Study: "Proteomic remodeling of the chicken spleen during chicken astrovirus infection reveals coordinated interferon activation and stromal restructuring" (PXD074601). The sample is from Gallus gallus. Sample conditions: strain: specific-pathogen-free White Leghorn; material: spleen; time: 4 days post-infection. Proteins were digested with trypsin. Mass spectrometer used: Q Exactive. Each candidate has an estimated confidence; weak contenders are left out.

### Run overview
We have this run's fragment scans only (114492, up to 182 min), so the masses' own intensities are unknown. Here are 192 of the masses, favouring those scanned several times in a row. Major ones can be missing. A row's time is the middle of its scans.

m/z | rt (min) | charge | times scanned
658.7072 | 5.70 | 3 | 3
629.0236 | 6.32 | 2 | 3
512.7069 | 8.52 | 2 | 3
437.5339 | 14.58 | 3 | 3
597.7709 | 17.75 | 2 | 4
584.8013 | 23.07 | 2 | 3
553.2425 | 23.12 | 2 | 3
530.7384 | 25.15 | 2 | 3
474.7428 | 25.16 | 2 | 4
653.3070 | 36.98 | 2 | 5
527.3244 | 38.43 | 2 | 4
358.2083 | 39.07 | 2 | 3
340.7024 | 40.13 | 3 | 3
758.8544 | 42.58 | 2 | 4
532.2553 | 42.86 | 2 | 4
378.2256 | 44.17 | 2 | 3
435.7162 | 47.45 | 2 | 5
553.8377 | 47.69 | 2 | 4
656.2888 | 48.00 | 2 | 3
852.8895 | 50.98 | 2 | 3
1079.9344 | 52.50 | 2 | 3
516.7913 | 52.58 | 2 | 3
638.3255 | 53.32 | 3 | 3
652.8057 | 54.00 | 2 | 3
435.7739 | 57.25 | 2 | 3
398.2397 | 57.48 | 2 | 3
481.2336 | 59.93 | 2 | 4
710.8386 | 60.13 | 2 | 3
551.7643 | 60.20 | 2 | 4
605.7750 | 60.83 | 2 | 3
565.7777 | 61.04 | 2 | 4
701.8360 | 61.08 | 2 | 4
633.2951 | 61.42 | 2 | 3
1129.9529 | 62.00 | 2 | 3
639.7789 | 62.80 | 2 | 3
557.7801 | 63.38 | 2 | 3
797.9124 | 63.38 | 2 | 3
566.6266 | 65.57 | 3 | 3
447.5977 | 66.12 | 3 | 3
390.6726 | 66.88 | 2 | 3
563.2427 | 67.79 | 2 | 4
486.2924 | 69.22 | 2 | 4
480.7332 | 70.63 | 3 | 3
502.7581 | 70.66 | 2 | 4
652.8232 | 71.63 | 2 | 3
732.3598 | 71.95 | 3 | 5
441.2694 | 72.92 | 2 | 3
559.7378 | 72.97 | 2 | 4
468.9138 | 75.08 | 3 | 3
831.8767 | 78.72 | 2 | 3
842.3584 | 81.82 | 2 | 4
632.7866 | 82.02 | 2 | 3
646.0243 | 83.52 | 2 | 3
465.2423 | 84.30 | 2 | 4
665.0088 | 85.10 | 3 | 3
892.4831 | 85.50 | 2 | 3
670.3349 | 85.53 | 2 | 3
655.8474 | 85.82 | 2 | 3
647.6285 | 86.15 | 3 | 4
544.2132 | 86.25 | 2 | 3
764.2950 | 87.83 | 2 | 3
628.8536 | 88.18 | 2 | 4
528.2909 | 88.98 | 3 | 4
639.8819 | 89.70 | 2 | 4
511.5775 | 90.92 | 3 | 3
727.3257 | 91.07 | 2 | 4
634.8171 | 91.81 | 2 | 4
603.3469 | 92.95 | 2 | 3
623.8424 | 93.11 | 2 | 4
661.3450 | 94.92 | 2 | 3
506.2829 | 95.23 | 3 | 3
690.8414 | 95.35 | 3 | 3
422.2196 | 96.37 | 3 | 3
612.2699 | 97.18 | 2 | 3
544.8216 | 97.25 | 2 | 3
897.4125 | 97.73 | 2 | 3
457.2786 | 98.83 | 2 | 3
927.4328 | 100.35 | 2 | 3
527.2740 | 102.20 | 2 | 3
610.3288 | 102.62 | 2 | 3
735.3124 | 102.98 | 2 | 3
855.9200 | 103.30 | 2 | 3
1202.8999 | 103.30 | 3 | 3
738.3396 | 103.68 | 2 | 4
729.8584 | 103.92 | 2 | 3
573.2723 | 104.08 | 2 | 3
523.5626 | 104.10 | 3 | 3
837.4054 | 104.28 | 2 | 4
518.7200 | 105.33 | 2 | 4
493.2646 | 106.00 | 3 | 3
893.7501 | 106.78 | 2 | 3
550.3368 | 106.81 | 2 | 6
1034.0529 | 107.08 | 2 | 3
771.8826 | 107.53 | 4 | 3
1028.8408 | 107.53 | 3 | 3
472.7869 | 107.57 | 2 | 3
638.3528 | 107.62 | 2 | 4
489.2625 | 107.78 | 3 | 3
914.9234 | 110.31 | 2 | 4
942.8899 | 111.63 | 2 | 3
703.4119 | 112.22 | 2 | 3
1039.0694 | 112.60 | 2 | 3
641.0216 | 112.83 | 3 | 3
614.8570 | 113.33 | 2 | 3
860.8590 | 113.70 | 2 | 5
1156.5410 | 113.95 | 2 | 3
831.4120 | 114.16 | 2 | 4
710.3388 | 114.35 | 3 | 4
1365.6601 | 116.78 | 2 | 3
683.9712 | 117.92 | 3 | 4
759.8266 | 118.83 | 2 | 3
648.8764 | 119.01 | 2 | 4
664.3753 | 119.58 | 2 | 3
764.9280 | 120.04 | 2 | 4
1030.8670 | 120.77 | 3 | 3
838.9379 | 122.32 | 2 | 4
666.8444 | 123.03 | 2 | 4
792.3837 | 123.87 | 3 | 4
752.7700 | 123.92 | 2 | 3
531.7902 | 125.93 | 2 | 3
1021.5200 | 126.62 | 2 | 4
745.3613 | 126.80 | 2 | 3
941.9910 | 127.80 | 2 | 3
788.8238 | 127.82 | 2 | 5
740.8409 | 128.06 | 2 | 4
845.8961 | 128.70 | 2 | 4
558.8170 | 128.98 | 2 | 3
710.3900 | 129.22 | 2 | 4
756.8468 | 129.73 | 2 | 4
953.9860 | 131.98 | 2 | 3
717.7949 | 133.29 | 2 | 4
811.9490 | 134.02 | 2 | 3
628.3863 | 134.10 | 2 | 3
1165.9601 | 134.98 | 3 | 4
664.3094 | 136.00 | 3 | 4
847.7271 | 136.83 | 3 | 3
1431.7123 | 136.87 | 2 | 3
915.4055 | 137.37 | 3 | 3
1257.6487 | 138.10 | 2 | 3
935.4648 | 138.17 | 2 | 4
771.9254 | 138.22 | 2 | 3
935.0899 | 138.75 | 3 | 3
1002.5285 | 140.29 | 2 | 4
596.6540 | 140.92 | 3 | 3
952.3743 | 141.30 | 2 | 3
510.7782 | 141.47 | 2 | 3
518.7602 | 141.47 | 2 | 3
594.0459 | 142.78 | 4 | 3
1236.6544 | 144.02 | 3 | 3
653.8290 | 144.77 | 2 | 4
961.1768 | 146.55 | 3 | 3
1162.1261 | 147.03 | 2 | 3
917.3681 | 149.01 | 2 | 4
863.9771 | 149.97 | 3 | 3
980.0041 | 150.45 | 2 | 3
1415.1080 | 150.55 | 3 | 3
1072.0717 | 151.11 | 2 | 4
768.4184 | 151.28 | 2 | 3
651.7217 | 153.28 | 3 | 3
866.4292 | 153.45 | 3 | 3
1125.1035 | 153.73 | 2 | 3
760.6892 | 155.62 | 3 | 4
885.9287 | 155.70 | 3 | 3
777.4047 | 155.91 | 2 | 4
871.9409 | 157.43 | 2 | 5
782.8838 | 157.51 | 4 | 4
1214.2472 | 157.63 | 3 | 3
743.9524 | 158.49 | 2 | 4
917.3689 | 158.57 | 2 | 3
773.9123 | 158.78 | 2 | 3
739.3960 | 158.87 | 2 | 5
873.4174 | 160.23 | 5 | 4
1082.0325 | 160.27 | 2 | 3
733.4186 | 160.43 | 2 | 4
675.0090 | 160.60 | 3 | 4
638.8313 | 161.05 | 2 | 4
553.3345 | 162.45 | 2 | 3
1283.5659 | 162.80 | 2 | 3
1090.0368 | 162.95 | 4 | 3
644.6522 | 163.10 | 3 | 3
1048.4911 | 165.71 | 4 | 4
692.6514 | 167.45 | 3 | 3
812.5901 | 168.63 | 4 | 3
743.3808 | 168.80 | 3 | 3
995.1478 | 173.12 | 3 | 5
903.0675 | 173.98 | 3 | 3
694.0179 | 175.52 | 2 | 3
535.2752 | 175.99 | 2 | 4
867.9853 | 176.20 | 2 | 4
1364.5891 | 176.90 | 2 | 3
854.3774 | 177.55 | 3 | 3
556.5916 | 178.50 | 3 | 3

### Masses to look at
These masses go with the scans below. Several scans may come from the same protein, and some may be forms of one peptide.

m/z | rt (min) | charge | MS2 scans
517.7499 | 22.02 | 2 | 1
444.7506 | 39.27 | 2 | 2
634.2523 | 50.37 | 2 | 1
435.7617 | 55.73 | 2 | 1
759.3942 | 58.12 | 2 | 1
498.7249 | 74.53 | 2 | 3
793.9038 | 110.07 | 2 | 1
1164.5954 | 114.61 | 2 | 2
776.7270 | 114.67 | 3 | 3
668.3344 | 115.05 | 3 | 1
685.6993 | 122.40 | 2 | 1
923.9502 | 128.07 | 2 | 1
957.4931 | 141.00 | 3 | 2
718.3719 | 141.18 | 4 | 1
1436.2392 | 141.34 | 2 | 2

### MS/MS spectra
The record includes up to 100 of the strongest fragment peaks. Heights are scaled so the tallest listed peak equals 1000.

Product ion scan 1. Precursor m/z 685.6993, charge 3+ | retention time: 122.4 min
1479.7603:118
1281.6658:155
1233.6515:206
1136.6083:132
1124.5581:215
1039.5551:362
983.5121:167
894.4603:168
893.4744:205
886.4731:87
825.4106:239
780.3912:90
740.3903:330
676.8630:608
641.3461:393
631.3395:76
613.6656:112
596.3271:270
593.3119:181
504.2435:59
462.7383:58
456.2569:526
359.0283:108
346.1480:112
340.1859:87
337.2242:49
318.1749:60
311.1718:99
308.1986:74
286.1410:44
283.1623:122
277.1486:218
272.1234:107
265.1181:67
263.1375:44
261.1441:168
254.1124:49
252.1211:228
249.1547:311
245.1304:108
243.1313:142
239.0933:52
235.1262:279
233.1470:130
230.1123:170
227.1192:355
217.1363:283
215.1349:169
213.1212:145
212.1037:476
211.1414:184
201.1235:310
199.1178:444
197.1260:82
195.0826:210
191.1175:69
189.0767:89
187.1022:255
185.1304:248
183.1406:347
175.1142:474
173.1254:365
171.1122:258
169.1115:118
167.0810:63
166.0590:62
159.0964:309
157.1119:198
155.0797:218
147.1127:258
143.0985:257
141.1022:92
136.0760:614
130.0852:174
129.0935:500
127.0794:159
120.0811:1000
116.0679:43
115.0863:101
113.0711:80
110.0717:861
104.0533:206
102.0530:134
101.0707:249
Annotation:
- y4, 456.2569
- y5, 593.3119
- y7, 825.4106
- y8^2, 462.7383
- y11, 1281.6658
- y11^2, 641.3461
- y13, 1479.7603
- y13^2, 740.3903
- y16^3, 596.3271
- b2, 212.1037
- int PPI, 308.1986
- Imm-M, 104.0533
- Imm-H, 110.0717
- Imm-F, 120.0811
Proposed sequence: NPGPPIPTPLFVTMHPPSR
Certainty: highly likely, 90%
Lower-ranked matches: -
Source protein: Ig-like domain-containing protein (A0A8V0XEJ0)

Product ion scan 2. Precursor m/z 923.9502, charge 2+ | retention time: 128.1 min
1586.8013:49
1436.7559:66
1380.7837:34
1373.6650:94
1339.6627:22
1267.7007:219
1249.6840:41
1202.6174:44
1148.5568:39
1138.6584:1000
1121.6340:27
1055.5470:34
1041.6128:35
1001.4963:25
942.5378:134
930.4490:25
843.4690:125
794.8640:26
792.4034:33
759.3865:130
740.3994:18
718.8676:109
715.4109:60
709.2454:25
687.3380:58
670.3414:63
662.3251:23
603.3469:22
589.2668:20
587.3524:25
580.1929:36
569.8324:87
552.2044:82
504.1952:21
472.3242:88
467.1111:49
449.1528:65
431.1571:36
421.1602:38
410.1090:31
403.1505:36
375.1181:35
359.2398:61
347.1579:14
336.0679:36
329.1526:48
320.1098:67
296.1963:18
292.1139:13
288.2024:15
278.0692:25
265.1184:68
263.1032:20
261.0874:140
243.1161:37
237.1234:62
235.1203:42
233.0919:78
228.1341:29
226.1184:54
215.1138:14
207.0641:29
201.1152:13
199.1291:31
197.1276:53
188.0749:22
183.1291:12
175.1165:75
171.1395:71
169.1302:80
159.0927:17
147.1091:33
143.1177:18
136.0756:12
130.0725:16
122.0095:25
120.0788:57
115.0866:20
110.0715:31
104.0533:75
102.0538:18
Annotation:
- y1, 175.1165
- y2, 288.2024
- y3, 359.2398
- y4, 472.3242
- y5, 587.3524
- y6, 715.4109
- y7, 843.4690
- y8, 942.5378
- y9, 1041.6128
- y10, 1138.6584
- y10^2, 569.8324
- y11, 1267.7007
- y12, 1380.7837
- y14, 1586.8013
- b2, 261.0874
- b4, 467.1111
- b5, 580.1929
- y10-NH3, 1121.6340
- y11-H2O, 1249.6840
- int PV, 197.1276
- int VQ, 228.1341
- int PVV, 296.1963
- int C(mmts)GL, 320.1098
- int EC(mmts)G, 336.0679
- int EC(mmts)GL, 449.1528
- Imm-E, 102.0538
- Imm-M, 104.0533
Proposed sequence: MEC(mmts)GLEPVVQQDIAIR
Certainty: almost certain, 99%
Lower-ranked matches: -
Source protein: Ig-like domain-containing protein (A0A8V0XEJ0)

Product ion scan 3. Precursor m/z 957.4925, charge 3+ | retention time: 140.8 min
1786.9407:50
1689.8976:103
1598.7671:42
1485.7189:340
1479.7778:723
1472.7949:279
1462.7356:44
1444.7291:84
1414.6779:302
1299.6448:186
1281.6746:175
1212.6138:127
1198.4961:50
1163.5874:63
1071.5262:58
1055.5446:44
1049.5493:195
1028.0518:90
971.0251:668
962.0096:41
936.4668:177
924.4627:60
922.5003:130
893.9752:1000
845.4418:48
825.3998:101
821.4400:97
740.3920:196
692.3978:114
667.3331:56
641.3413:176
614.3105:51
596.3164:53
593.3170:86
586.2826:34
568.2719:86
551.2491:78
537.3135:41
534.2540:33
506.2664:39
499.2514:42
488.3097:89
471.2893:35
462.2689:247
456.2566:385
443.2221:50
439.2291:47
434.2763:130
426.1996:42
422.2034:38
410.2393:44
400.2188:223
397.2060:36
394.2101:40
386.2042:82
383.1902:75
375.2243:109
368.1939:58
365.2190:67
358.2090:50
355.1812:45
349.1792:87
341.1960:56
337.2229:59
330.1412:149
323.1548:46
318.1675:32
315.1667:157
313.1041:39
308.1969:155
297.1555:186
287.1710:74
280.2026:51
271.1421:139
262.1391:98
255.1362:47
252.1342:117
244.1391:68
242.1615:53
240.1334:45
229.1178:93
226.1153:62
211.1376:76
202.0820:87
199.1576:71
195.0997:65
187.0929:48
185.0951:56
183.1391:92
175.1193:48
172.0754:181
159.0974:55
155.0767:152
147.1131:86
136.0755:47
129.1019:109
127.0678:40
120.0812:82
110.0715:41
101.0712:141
Relative to scan 1, this peptide measures about 815.38 Da heavier. Shared peaks include that scan's y4, y5, y7, y11, y11^2, y13 and y13^2.
Annotation:
- y1, 175.1193
- y4, 456.2566
- y5, 593.3170
- y5^2, 297.1555
- y7, 825.3998
- y8, 924.4627
- y9, 1071.5262
- y11, 1281.6746
- y11^2, 641.3413
- y13, 1479.7778
- y13^2, 740.3920
- y15, 1689.8976
- y16, 1786.9407
- y16^2, 893.9752
- y17^2, 922.5003
- y18^2, 971.0251
- y19^2, 1028.0518
- b3, 271.1421
- b5, 499.2514
- b6, 586.2826
- y2-H2O, 244.1391
- y3-H2O, 341.1960
- y4-NH3, 439.2291
- y13-NH3, 1462.7356
- y18-H2O^2, 962.0096
- b6-H2O, 568.2719
- b7-H2O, 667.3331
- int VE, 229.1178
- int PGP, 252.1342
- int PPI, 308.1969
- int GPPI, 365.2190
- int PGPPI, 462.2689
- Imm-H, 110.0715
- Imm-F, 120.0812
Proposed sequence: GNVEVSVMNPGPPIPTPLFVTMHPPSR
Certainty: almost certain, 99%
Lower-ranked matches: -
Source protein: Ig-like domain-containing protein (A0A8V0XEJ0)
Further peaks fit a co-eluting peptide: LGGSLADSYLDEGFLLDK/2 at m/z 956.98, with y1 147.1131, y2 262.1391, b4 315.1667, y3 375.2243, y4 488.3097, b7 614.3105, y6 692.3978, y7 821.4400, y8 936.4668, y9 1049.5493, y10 1212.6138, y11 1299.6448, y12 1414.6779, y13 1485.7189

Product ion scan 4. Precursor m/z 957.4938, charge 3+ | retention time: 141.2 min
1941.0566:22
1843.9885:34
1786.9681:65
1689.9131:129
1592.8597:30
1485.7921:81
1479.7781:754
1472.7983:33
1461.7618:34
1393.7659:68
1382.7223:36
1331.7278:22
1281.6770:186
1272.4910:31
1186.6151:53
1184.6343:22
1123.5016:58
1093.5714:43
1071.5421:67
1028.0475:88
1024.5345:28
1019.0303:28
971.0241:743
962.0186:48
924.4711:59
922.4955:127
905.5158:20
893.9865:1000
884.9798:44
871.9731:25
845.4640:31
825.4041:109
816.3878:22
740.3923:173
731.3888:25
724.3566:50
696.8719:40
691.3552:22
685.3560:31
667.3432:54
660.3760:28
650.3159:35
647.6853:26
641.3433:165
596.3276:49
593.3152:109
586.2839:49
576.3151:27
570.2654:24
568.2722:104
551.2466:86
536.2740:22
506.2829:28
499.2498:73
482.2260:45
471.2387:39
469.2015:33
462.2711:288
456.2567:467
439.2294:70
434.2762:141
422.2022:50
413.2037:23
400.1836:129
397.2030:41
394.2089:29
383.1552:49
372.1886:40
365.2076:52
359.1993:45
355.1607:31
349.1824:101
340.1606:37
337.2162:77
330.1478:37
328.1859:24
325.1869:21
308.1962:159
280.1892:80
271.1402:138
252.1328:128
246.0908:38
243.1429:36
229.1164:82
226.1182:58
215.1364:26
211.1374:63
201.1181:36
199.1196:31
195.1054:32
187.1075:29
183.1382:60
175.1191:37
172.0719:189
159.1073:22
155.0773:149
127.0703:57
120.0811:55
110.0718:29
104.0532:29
The same precursor as scan 3. The peaks in common include that scan's y13, y13^2, y15, y16, y16^2, y17^2, y18^2 and y19^2.
Annotation:
- y1, 175.1191
- y4, 456.2567
- y5, 593.3152
- y6, 724.3566
- y7, 825.4041
- y7^2, 413.2037
- y8, 924.4711
- y9, 1071.5421
- y9^2, 536.2740
- y10, 1184.6343
- y11, 1281.6770
- y11^2, 641.3433
- y12, 1382.7223
- y13, 1479.7781
- y13^2, 740.3923
- y14, 1592.8597
- y15, 1689.9131
- y15^2, 845.4640
- y16, 1786.9681
- y16^2, 893.9865
- y17, 1843.9885
- y17^2, 922.4955
- y18, 1941.0566
- y18^2, 971.0241
- y19^2, 1028.0475
- y20^2, 1093.5714
- y22^2, 1186.6151
- b2, 172.0719
- b3, 271.1402
- b4, 400.1836
- b5, 499.2498
- b6, 586.2839
- b7, 685.3560
- b8, 816.3878
- y4-NH3, 439.2294
- y13-H2O, 1461.7618
- y13-H2O^2, 731.3888
- y16-H2O^2, 884.9798
- y18-H2O^2, 962.0186
- b4-NH3, 383.1552
- b5-NH3, 482.2260
- b6-H2O, 568.2722
- b7-H2O, 667.3432
- a3, 243.1429
- a4, 372.1886
- int VS, 187.1075
- int VE, 229.1164
- int MN, 246.0908
- int PGP, 252.1328
- int PPI, 308.1962
- int VEV, 328.1859
- int PGPPI, 462.2711
- Imm-M, 104.0532
- Imm-H, 110.0718
- Imm-F, 120.0811
Proposed sequence: GNVEVSVMNPGPPIPTPLFVTMHPPSR
Certainty: almost certain, 99%
Lower-ranked matches: -
Source protein: Ig-like domain-containing protein (A0A8V0XEJ0)

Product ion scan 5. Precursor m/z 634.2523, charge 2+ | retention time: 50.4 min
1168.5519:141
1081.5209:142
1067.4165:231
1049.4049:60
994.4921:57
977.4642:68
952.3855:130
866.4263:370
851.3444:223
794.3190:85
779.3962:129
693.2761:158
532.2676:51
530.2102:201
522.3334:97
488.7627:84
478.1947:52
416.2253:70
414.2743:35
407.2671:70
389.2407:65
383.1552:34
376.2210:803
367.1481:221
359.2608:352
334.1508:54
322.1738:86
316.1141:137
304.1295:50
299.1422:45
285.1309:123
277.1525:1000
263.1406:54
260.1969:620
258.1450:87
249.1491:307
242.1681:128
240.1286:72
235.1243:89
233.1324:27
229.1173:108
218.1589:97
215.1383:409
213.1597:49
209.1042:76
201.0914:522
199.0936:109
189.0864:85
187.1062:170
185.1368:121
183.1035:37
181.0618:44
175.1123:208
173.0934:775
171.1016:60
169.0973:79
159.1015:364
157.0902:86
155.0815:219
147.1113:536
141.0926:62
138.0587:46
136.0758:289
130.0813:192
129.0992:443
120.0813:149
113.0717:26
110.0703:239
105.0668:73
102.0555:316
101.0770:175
Annotation:
- y1, 147.1113
- y3, 367.1481
- y4, 530.2102
- y5, 693.2761
- y6, 794.3190
- y7, 851.3444
- y8, 952.3855
- y9, 1067.4165
- b3, 316.1141
- y9-H2O, 1049.4049
- a2, 173.0934
- Imm-E, 102.0555
- Imm-Y, 136.0758
Proposed sequence: AEDTGTYYC(mmts)AK
Certainty: almost certain, 99%
Lower-ranked matches: -
Source protein: Ig-like domain-containing protein (A0A8V0XEJ0)

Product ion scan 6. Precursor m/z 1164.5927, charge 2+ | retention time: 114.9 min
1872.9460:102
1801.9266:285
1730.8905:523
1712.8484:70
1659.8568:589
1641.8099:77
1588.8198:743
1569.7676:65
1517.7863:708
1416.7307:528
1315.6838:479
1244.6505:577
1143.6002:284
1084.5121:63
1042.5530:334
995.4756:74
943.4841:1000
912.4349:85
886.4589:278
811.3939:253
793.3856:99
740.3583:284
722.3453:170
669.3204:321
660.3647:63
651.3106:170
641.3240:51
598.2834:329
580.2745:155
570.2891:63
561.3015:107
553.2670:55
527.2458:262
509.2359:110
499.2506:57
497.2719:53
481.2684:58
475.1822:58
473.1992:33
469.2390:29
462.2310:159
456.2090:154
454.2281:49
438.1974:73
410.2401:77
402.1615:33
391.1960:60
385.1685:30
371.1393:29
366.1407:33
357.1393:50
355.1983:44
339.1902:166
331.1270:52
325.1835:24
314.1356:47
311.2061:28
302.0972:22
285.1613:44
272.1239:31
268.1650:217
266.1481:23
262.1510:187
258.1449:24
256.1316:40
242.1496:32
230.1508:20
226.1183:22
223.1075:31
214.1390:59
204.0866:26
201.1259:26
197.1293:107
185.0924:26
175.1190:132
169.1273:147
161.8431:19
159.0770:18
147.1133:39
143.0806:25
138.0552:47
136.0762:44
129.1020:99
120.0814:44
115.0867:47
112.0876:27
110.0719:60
Annotation:
- y1, 175.1190
- y2, 262.1510
- y3, 391.1960
- y4, 462.2310
- y5, 561.3015
- y6, 660.3647
- y8, 886.4589
- y9, 943.4841
- y10, 1042.5530
- y11, 1143.6002
- y12, 1244.6505
- y13, 1315.6838
- y14, 1416.7307
- y15, 1517.7863
- y16, 1588.8198
- y17, 1659.8568
- y18, 1730.8905
- y19, 1801.9266
- b4, 357.1393
- b5, 456.2090
- b6, 527.2458
- b7, 598.2834
- b8, 669.3204
- b9, 740.3583
- b10, 811.3939
- b11, 912.4349
- b5-H2O, 438.1974
- b6-H2O, 509.2359
- b7-H2O, 580.2745
- b8-H2O, 651.3106
- b9-H2O, 722.3453
- b10-H2O, 793.3856
- b12-H2O, 995.4756
- a6, 499.2506
- a7, 570.2891
- a8, 641.3240
- int AA-CO, 115.0867
- int AA, 143.0806
- int SP, 185.0924
- int PV, 197.1293
- int VAA, 242.1496
- int TVG, 258.1449
- int PVA, 268.1650
- int SPVA, 355.1983
- int PVAAA, 410.2401
- Imm-R-NH3, 112.0876
Proposed sequence: N(deam)GSPVAAAAATTATTVGPEVVAESR
Certainty: almost certain, 99%
Lower-ranked matches: -
Source protein: Ig-like domain-containing protein (A0A8V0XEJ0)

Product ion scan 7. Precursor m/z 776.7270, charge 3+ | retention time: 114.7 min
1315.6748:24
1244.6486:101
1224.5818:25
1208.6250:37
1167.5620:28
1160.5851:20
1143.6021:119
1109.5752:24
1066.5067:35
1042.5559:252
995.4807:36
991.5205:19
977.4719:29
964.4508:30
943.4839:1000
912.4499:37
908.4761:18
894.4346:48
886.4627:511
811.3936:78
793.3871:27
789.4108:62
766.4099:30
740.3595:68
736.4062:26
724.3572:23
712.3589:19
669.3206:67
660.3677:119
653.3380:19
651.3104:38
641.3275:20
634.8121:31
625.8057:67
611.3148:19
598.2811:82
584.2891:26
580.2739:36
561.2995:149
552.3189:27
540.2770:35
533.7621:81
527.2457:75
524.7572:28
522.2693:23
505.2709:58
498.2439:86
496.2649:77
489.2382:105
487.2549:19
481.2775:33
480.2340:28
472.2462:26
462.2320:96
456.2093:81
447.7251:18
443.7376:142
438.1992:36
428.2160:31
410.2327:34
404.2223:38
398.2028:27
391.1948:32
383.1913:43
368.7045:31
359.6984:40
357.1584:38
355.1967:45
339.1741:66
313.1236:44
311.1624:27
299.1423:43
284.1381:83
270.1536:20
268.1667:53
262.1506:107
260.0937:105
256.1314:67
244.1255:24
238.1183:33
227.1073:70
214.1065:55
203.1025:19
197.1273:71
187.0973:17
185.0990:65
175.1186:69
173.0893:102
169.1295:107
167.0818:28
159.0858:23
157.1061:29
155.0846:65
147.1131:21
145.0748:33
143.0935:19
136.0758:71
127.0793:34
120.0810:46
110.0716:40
Same neutral mass as scan 6, at another charge and at about the same time. Recurring here: that scan's y5, y6, y8, y9, y10, y11, y12 and y13.
Annotation:
- y1, 175.1186
- y2, 262.1506
- y3, 391.1948
- y4, 462.2320
- y5, 561.2995
- y6, 660.3677
- y7, 789.4108
- y8, 886.4627
- y8^2, 443.7376
- y9, 943.4839
- y9^2, 472.2462
- y10, 1042.5559
- y11, 1143.6021
- y12, 1244.6486
- y13, 1315.6748
- b5, 456.2093
- b6, 527.2457
- b7, 598.2811
- b8, 669.3206
- b9, 740.3595
- b10, 811.3936
- b11, 912.4499
- y3-H2O^2, 187.0973
- b5-H2O, 438.1992
- b7-H2O, 580.2739
- b8-H2O, 651.3104
- b10-H2O, 793.3871
- b11-H2O, 894.4346
- b12-H2O, 995.4807
- b13-H2O, 1066.5067
- b14-H2O, 1167.5620
- a5, 428.2160
- a8, 641.3275
- a9, 712.3589
- int PV, 197.1273
- int TT, 203.1025
- int PVA, 268.1667
- int SPVA, 355.1967
- int VGPE, 383.1913
- int PVAAAA, 481.2775
Proposed sequence: N(deam)GSPVAAAAATTATTVGPEVVAESR
Certainty: almost certain, 99%
Lower-ranked matches: -
Source protein: Ig-like domain-containing protein (A0A8V0XEJ0)

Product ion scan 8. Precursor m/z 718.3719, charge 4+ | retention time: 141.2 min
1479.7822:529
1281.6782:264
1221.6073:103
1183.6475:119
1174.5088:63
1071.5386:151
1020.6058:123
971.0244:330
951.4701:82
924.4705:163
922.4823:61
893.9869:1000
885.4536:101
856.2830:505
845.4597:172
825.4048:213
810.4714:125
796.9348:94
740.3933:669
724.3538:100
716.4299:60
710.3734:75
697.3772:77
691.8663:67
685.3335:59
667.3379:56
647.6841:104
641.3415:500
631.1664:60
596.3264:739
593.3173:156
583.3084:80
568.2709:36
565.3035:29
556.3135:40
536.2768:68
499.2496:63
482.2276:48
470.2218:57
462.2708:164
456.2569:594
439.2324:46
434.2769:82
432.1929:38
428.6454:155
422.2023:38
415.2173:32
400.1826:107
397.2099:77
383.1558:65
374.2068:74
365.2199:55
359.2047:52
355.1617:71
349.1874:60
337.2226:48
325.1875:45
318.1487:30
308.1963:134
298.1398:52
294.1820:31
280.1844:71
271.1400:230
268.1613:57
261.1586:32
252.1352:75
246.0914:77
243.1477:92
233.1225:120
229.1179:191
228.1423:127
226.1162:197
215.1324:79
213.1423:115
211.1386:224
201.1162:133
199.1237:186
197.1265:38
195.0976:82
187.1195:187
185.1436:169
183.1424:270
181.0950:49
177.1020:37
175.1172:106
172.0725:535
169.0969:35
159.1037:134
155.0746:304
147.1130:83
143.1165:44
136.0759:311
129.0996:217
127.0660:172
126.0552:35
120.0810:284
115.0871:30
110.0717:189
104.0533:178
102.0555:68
Same neutral mass as scan 4, in a different charge state and at about the same time. The peaks in common include scan 4's y9^2, y11, y11^2, y13, y13^2, y15^2, y16^2 and y18^2.
Annotation:
- y1, 175.1172
- y3, 359.2047
- y4, 456.2569
- y5, 593.3173
- y6, 724.3538
- y7, 825.4048
- y8, 924.4705
- y9, 1071.5386
- y9^2, 536.2768
- y11, 1281.6782
- y11^2, 641.3415
- y12^2, 691.8663
- y13, 1479.7822
- y13^2, 740.3933
- y14^2, 796.9348
- y15^2, 845.4597
- y16^2, 893.9869
- y16^3, 596.3264
- y18^2, 971.0244
- y18^3, 647.6841
- b2, 172.0725
- b3, 271.1400
- b4, 400.1826
- b5, 499.2496
- y4-NH3, 439.2324
- b4-NH3, 383.1558
- b5-NH3, 482.2276
- b6-H2O, 568.2709
- b7-H2O, 667.3379
- a3, 243.1477
- int VE, 229.1179
- int MN, 246.0914
- int PGP, 252.1352
- int LF, 261.1586
- int PPI, 308.1963
- int SVM, 318.1487
- int PGPP, 349.1874
- int GPPI, 365.2199
- int VEVS, 415.2173
- int SVMN, 432.1929
- int PGPPI, 462.2708
- int PTPLF, 556.3135
- Imm-E, 102.0555
- Imm-M, 104.0533
- Imm-H, 110.0717
- Imm-F, 120.0810
Proposed sequence: GNVEVSVMNPGPPIPTPLFVTMHPPSR
Certainty: almost certain, 99%
Lower-ranked matches: -
Source protein: Ig-like domain-containing protein (A0A8V0XEJ0)
Further peaks fit a co-eluting peptide: VKPGDTVIPLYIPQC(mmts)GEC(mmts)K/3 at m/z 718.01, with y1 147.1130, y5 631.1664, b8 810.4714, y7 856.2830, b10 1020.6058

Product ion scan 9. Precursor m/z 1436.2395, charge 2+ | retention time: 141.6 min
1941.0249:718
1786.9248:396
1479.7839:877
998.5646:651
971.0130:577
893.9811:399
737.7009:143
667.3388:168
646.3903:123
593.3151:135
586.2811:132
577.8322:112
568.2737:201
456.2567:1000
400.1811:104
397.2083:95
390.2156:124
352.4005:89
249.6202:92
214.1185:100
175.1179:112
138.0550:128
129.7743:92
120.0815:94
Annotation:
- y1, 175.1179
- y4, 456.2567
- y5, 593.3151
- y13, 1479.7839
- y16^2, 893.9811
- y18, 1941.0249
- y18^2, 971.0130
- b4, 400.1811
- b6, 586.2811
- b6-H2O, 568.2737
- b7-H2O, 667.3388
- int NV, 214.1185
- Imm-F, 120.0815
Proposed sequence: GNVEVSVMNPGPPIPTPLFVTMHPPSR via the M+1 peak
Certainty: highly likely, 85%
Lower-ranked matches: other [less likely, 15%]
Source protein: Ig-like domain-containing protein (A0A8V0XEJ0)

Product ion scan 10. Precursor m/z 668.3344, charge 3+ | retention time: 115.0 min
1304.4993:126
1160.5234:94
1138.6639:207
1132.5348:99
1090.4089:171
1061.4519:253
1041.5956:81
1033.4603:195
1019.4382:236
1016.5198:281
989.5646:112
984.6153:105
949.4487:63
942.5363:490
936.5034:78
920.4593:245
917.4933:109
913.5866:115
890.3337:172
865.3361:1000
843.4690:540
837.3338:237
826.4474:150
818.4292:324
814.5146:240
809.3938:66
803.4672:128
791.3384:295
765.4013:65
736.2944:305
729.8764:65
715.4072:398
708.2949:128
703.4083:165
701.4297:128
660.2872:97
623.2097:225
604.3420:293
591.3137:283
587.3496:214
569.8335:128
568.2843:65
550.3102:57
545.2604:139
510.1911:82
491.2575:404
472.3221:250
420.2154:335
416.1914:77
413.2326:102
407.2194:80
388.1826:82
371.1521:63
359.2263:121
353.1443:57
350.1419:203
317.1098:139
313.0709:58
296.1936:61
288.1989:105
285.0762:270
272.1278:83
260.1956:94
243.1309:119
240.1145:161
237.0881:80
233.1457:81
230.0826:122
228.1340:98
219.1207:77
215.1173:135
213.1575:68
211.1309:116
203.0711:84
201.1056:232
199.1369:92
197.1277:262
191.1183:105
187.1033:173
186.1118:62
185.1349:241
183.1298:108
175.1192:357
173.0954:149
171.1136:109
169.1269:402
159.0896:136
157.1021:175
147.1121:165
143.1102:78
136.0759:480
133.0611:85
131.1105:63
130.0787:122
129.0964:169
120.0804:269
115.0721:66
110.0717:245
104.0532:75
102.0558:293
Against scan 2, this peptide measures about 156.10 Da heavier. Shared peaks include that scan's y4, y5, y6, y7, y8, y9, y10 and y10^2. Moved by the same mass: that scan's b4 to 623.2097 (b5 here), b5 to 736.2944 (b6 here).
Annotation:
- y1, 175.1192
- y2, 288.1989
- y4, 472.3221
- y5, 587.3496
- y6, 715.4072
- y7, 843.4690
- y8, 942.5363
- y9, 1041.5956
- y10, 1138.6639
- y10^2, 569.8335
- b5, 623.2097
- b6, 736.2944
- b7, 865.3361
- b9, 1061.4519
- b10, 1160.5234
- y7-NH3, 826.4474
- y7-H2O^2, 413.2326
- a6, 708.2949
- a9, 1033.4603
- a10, 1132.5348
- Imm-E, 102.0558
- Imm-M, 104.0532
Proposed sequence: RMEC(mmts)GLEPVVQQDIAIR
Certainty: almost certain, 99%
Lower-ranked matches: -
Source protein: Ig-like domain-containing protein (A0A8V0XEJ0)

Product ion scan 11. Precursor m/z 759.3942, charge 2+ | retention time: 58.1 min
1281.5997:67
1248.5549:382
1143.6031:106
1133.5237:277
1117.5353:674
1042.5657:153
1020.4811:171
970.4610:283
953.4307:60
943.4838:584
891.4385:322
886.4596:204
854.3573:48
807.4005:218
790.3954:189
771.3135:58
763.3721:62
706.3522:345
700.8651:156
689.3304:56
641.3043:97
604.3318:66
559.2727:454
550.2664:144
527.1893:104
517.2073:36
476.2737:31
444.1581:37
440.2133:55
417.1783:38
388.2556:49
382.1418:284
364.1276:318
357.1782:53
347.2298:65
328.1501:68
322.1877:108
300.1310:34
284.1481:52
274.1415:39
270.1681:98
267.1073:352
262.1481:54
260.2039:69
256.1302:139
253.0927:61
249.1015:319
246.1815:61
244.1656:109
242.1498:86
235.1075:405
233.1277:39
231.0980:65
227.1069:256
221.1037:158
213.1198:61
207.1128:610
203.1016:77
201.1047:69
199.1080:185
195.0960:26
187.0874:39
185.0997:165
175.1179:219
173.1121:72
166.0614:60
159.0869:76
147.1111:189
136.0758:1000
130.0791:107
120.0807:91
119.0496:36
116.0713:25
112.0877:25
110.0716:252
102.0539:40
Relative to scan 7, the neutral mass is about 810.39 Da lighter. Recurring here: that scan's y1, y2, y8, y9, y10 and y11.
Annotation:
- y1, 175.1179
- y2, 262.1481
- y8, 886.4596
- y9, 943.4838
- y10, 1042.5657
- y11, 1143.6031
- b2, 203.1016
- b3, 274.1415
- b3-H2O, 256.1302
- b4-H2O, 357.1782
- Imm-E, 102.0539
- Imm-R-NH3, 112.0877
Proposed sequence: TTATTVGPEVVAESR
Certainty: highly likely, 90%
Lower-ranked matches: -
Source protein: Ig-like domain-containing protein (A0A8V0XEJ0)

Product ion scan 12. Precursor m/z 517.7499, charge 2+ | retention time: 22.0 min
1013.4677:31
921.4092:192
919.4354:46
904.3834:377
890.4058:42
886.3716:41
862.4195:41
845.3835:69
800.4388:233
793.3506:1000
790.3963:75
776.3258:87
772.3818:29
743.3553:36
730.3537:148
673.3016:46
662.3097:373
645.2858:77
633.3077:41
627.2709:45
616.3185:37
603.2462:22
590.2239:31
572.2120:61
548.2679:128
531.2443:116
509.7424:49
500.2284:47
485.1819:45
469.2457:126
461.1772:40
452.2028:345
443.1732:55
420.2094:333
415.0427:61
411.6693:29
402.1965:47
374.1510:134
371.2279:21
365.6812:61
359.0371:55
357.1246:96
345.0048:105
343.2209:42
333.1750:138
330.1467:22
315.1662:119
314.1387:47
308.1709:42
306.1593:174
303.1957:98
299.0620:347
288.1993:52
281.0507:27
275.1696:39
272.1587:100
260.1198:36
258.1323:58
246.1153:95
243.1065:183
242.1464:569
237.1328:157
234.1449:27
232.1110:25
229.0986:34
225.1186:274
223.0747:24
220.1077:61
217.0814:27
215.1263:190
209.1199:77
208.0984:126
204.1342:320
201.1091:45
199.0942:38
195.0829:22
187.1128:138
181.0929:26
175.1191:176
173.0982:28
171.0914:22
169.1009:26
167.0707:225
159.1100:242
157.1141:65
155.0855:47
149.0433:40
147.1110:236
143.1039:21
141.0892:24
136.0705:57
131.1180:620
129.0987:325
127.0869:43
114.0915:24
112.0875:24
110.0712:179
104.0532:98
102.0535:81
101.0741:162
Annotation:
- y1, 147.1110
- y2, 204.1342
- y3, 333.1750
- y4, 420.2094
- y5, 548.2679
- y6, 662.3097
- y7, 793.3506
- y8, 921.4092
- y3-H2O, 315.1662
- y4-H2O, 402.1965
- y5-NH3, 531.2443
- y6-NH3, 645.2858
- y7-NH3, 776.3258
- y8-NH3, 904.3834
- y8-H2O^2, 452.2028
- int QMN, 374.1510
- Imm-E, 102.0535
- Imm-M, 104.0532
Proposed sequence: IQMNQSEGK
Certainty: almost certain, 99%
Lower-ranked matches: -
Source protein: Ig-like domain-containing protein (A0A8V0XEJ0)

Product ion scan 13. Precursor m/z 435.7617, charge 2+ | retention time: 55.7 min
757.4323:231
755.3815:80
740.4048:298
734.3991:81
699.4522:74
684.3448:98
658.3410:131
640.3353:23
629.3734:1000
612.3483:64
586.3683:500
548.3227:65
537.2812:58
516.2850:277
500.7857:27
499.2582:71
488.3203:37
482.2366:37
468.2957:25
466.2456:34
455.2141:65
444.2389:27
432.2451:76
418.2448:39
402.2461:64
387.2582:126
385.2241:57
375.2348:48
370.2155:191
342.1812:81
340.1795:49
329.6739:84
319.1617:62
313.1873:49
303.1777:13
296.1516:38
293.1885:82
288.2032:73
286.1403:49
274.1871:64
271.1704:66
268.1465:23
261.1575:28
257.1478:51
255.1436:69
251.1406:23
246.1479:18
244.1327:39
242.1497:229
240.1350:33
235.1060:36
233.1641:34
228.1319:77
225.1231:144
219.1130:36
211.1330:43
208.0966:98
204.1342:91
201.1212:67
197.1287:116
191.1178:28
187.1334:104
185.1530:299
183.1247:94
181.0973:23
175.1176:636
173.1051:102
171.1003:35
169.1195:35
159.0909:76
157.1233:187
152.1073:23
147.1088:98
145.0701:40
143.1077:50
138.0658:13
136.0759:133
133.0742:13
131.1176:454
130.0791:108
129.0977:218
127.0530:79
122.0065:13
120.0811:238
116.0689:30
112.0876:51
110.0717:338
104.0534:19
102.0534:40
Annotation:
- y1, 175.1176
- y2, 288.2032
- y3, 402.2461
- y4, 516.2850
- y5, 629.3734
- y6, 757.4323
- b2, 242.1497
- y3-NH3, 385.2241
- y4-NH3, 499.2582
- y5-NH3, 612.3483
- y6-NH3, 740.4048
- b2-NH3, 225.1231
- Imm-R-NH3, 112.0876
Proposed sequence: LQLNNLR
Certainty: almost certain, 99%
Lower-ranked matches: -
Source protein: Ig-like domain-containing protein (A0A8V0XEJ0)

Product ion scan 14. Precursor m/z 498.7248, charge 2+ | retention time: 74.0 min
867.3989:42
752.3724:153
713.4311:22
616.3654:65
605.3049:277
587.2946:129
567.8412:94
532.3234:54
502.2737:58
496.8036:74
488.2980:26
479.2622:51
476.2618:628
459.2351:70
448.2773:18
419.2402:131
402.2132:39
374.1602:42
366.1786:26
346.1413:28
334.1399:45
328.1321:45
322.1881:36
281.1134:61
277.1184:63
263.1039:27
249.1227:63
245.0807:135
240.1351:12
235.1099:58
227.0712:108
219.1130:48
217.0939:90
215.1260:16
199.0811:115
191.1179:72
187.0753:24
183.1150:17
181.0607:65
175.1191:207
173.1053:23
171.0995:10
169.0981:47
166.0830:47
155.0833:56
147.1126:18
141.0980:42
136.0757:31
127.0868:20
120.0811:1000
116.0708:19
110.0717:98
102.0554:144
Annotation:
- y1, 175.1191
- y2, 322.1881
- y3, 419.2402
- y4, 476.2618
- y5, 605.3049
- y6, 752.3724
- y7, 867.3989
- y3-NH3, 402.2132
- y4-NH3, 459.2351
- y5-H2O, 587.2946
- a1, 102.0554
- int GP-CO, 127.0868
- int GP, 155.0833
- int DF-CO, 235.1099
- int FE-CO, 249.1227
- int DF, 263.1039
- int FE, 277.1184
- int FEG, 334.1399
- Imm-F, 120.0811
Proposed sequence: EDFEGPFR
Certainty: almost certain, 99%
Lower-ranked matches: -
Source protein: Ig-like domain-containing protein (A0A8V0XEJ0)

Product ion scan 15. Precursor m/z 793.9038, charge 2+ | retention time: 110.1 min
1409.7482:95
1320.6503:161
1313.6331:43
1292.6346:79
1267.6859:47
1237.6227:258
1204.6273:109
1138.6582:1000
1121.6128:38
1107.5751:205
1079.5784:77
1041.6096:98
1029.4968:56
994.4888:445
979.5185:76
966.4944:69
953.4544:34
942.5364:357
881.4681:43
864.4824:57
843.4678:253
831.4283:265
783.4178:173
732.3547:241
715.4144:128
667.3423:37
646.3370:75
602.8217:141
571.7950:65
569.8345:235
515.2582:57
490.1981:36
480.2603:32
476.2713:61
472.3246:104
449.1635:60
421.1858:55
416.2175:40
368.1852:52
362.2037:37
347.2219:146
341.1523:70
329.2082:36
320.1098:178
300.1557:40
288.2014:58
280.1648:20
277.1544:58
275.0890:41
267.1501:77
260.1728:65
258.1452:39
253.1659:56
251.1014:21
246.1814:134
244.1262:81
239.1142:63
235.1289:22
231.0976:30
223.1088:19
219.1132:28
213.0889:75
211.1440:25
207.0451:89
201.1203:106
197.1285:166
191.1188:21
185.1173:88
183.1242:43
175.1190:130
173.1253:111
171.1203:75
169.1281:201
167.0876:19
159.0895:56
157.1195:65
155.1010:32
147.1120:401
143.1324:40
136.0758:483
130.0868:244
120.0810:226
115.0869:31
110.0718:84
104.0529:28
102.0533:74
Compared with scan 2, this peptide measures about 260.09 Da lighter. Shared peaks include that scan's y2, y4, y6, y7, y8, y9, y10 and y10^2.
Annotation:
- y1, 175.1190
- y2, 288.2014
- y4, 472.3246
- y6, 715.4144
- y7, 843.4678
- y8, 942.5364
- y9, 1041.6096
- y10, 1138.6582
- y10^2, 569.8345
- b3, 320.1098
- int GLE, 300.1557
- int PVVQQD, 667.3423
Proposed sequence: C(mmts)GLEPVVQQDIAIR
Certainty: almost certain, 99%
Lower-ranked matches: -
Source protein: Ig-like domain-containing protein (A0A8V0XEJ0)

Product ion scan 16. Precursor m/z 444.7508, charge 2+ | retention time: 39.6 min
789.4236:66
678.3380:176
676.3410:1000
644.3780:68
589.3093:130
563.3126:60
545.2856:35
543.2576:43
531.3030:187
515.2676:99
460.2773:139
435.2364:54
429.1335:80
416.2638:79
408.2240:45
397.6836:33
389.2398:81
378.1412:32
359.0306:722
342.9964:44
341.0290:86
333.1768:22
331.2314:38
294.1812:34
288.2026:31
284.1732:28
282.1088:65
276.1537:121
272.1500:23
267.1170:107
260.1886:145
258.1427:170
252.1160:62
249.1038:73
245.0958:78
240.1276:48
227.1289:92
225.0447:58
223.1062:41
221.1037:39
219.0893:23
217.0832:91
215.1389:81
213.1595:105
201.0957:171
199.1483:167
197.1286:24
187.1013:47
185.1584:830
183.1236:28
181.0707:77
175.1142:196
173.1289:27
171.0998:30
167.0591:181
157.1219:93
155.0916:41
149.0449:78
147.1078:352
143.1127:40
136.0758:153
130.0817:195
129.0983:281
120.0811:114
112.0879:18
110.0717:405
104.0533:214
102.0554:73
Annotation:
- y3, 435.2364
- y5, 589.3093
- y6, 676.3410
- y7, 789.4236
- b2, 213.1595
- Imm-R-NH3, 112.0879
- Imm-Y, 136.0758
Proposed sequence: VISGPPYR
Certainty: more likely than not, 70%
Lower-ranked matches: other [less likely, 30%]
Source protein: Ig-like domain-containing protein (A0A8V0XEJ0), if the peptide is right

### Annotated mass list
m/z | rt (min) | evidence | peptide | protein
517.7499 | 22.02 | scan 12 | IQMNQSEGK | Ig-like domain-containing protein (A0A8V0XEJ0)
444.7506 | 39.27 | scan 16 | VISGPPYR (uncertain) | Ig-like domain-containing protein (A0A8V0XEJ0), if the peptide is right
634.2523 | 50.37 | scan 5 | AEDTGTYYC(mmts)AK | Ig-like domain-containing protein (A0A8V0XEJ0)
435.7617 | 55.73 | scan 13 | LQLNNLR | Ig-like domain-containing protein (A0A8V0XEJ0)
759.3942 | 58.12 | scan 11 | TTATTVGPEVVAESR | Ig-like domain-containing protein (A0A8V0XEJ0)
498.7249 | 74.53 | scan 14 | EDFEGPFR | Ig-like domain-containing protein (A0A8V0XEJ0)
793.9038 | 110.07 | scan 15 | C(mmts)GLEPVVQQDIAIR | Ig-like domain-containing protein (A0A8V0XEJ0)
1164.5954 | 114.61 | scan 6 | N(deam)GSPVAAAAATTATTVGPEVVAESR | Ig-like domain-containing protein (A0A8V0XEJ0)
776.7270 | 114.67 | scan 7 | N(deam)GSPVAAAAATTATTVGPEVVAESR | Ig-like domain-containing protein (A0A8V0XEJ0)
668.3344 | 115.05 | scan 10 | RMEC(mmts)GLEPVVQQDIAIR | Ig-like domain-containing protein (A0A8V0XEJ0)
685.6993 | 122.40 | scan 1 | NPGPPIPTPLFVTMHPPSR | Ig-like domain-containing protein (A0A8V0XEJ0)
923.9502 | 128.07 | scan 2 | MEC(mmts)GLEPVVQQDIAIR | Ig-like domain-containing protein (A0A8V0XEJ0)
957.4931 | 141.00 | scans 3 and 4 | GNVEVSVMNPGPPIPTPLFVTMHPPSR | Ig-like domain-containing protein (A0A8V0XEJ0)
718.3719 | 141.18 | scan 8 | GNVEVSVMNPGPPIPTPLFVTMHPPSR | Ig-like domain-containing protein (A0A8V0XEJ0)
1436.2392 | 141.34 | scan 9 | GNVEVSVMNPGPPIPTPLFVTMHPPSR via the M+1 peak | Ig-like domain-containing protein (A0A8V0XEJ0)

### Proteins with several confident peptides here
- Scans 1, 2, 3, 4, 5, 6, 7, 8, 9, 10, 11, 12, 13, 14 and 15: 11 peptides of Ig-like domain-containing protein (A0A8V0XEJ0). These scans cover residues 31-48, 140-148, 162-196, 218-242 and 270-286 of its 569 residues. Scan 16 may belong here too.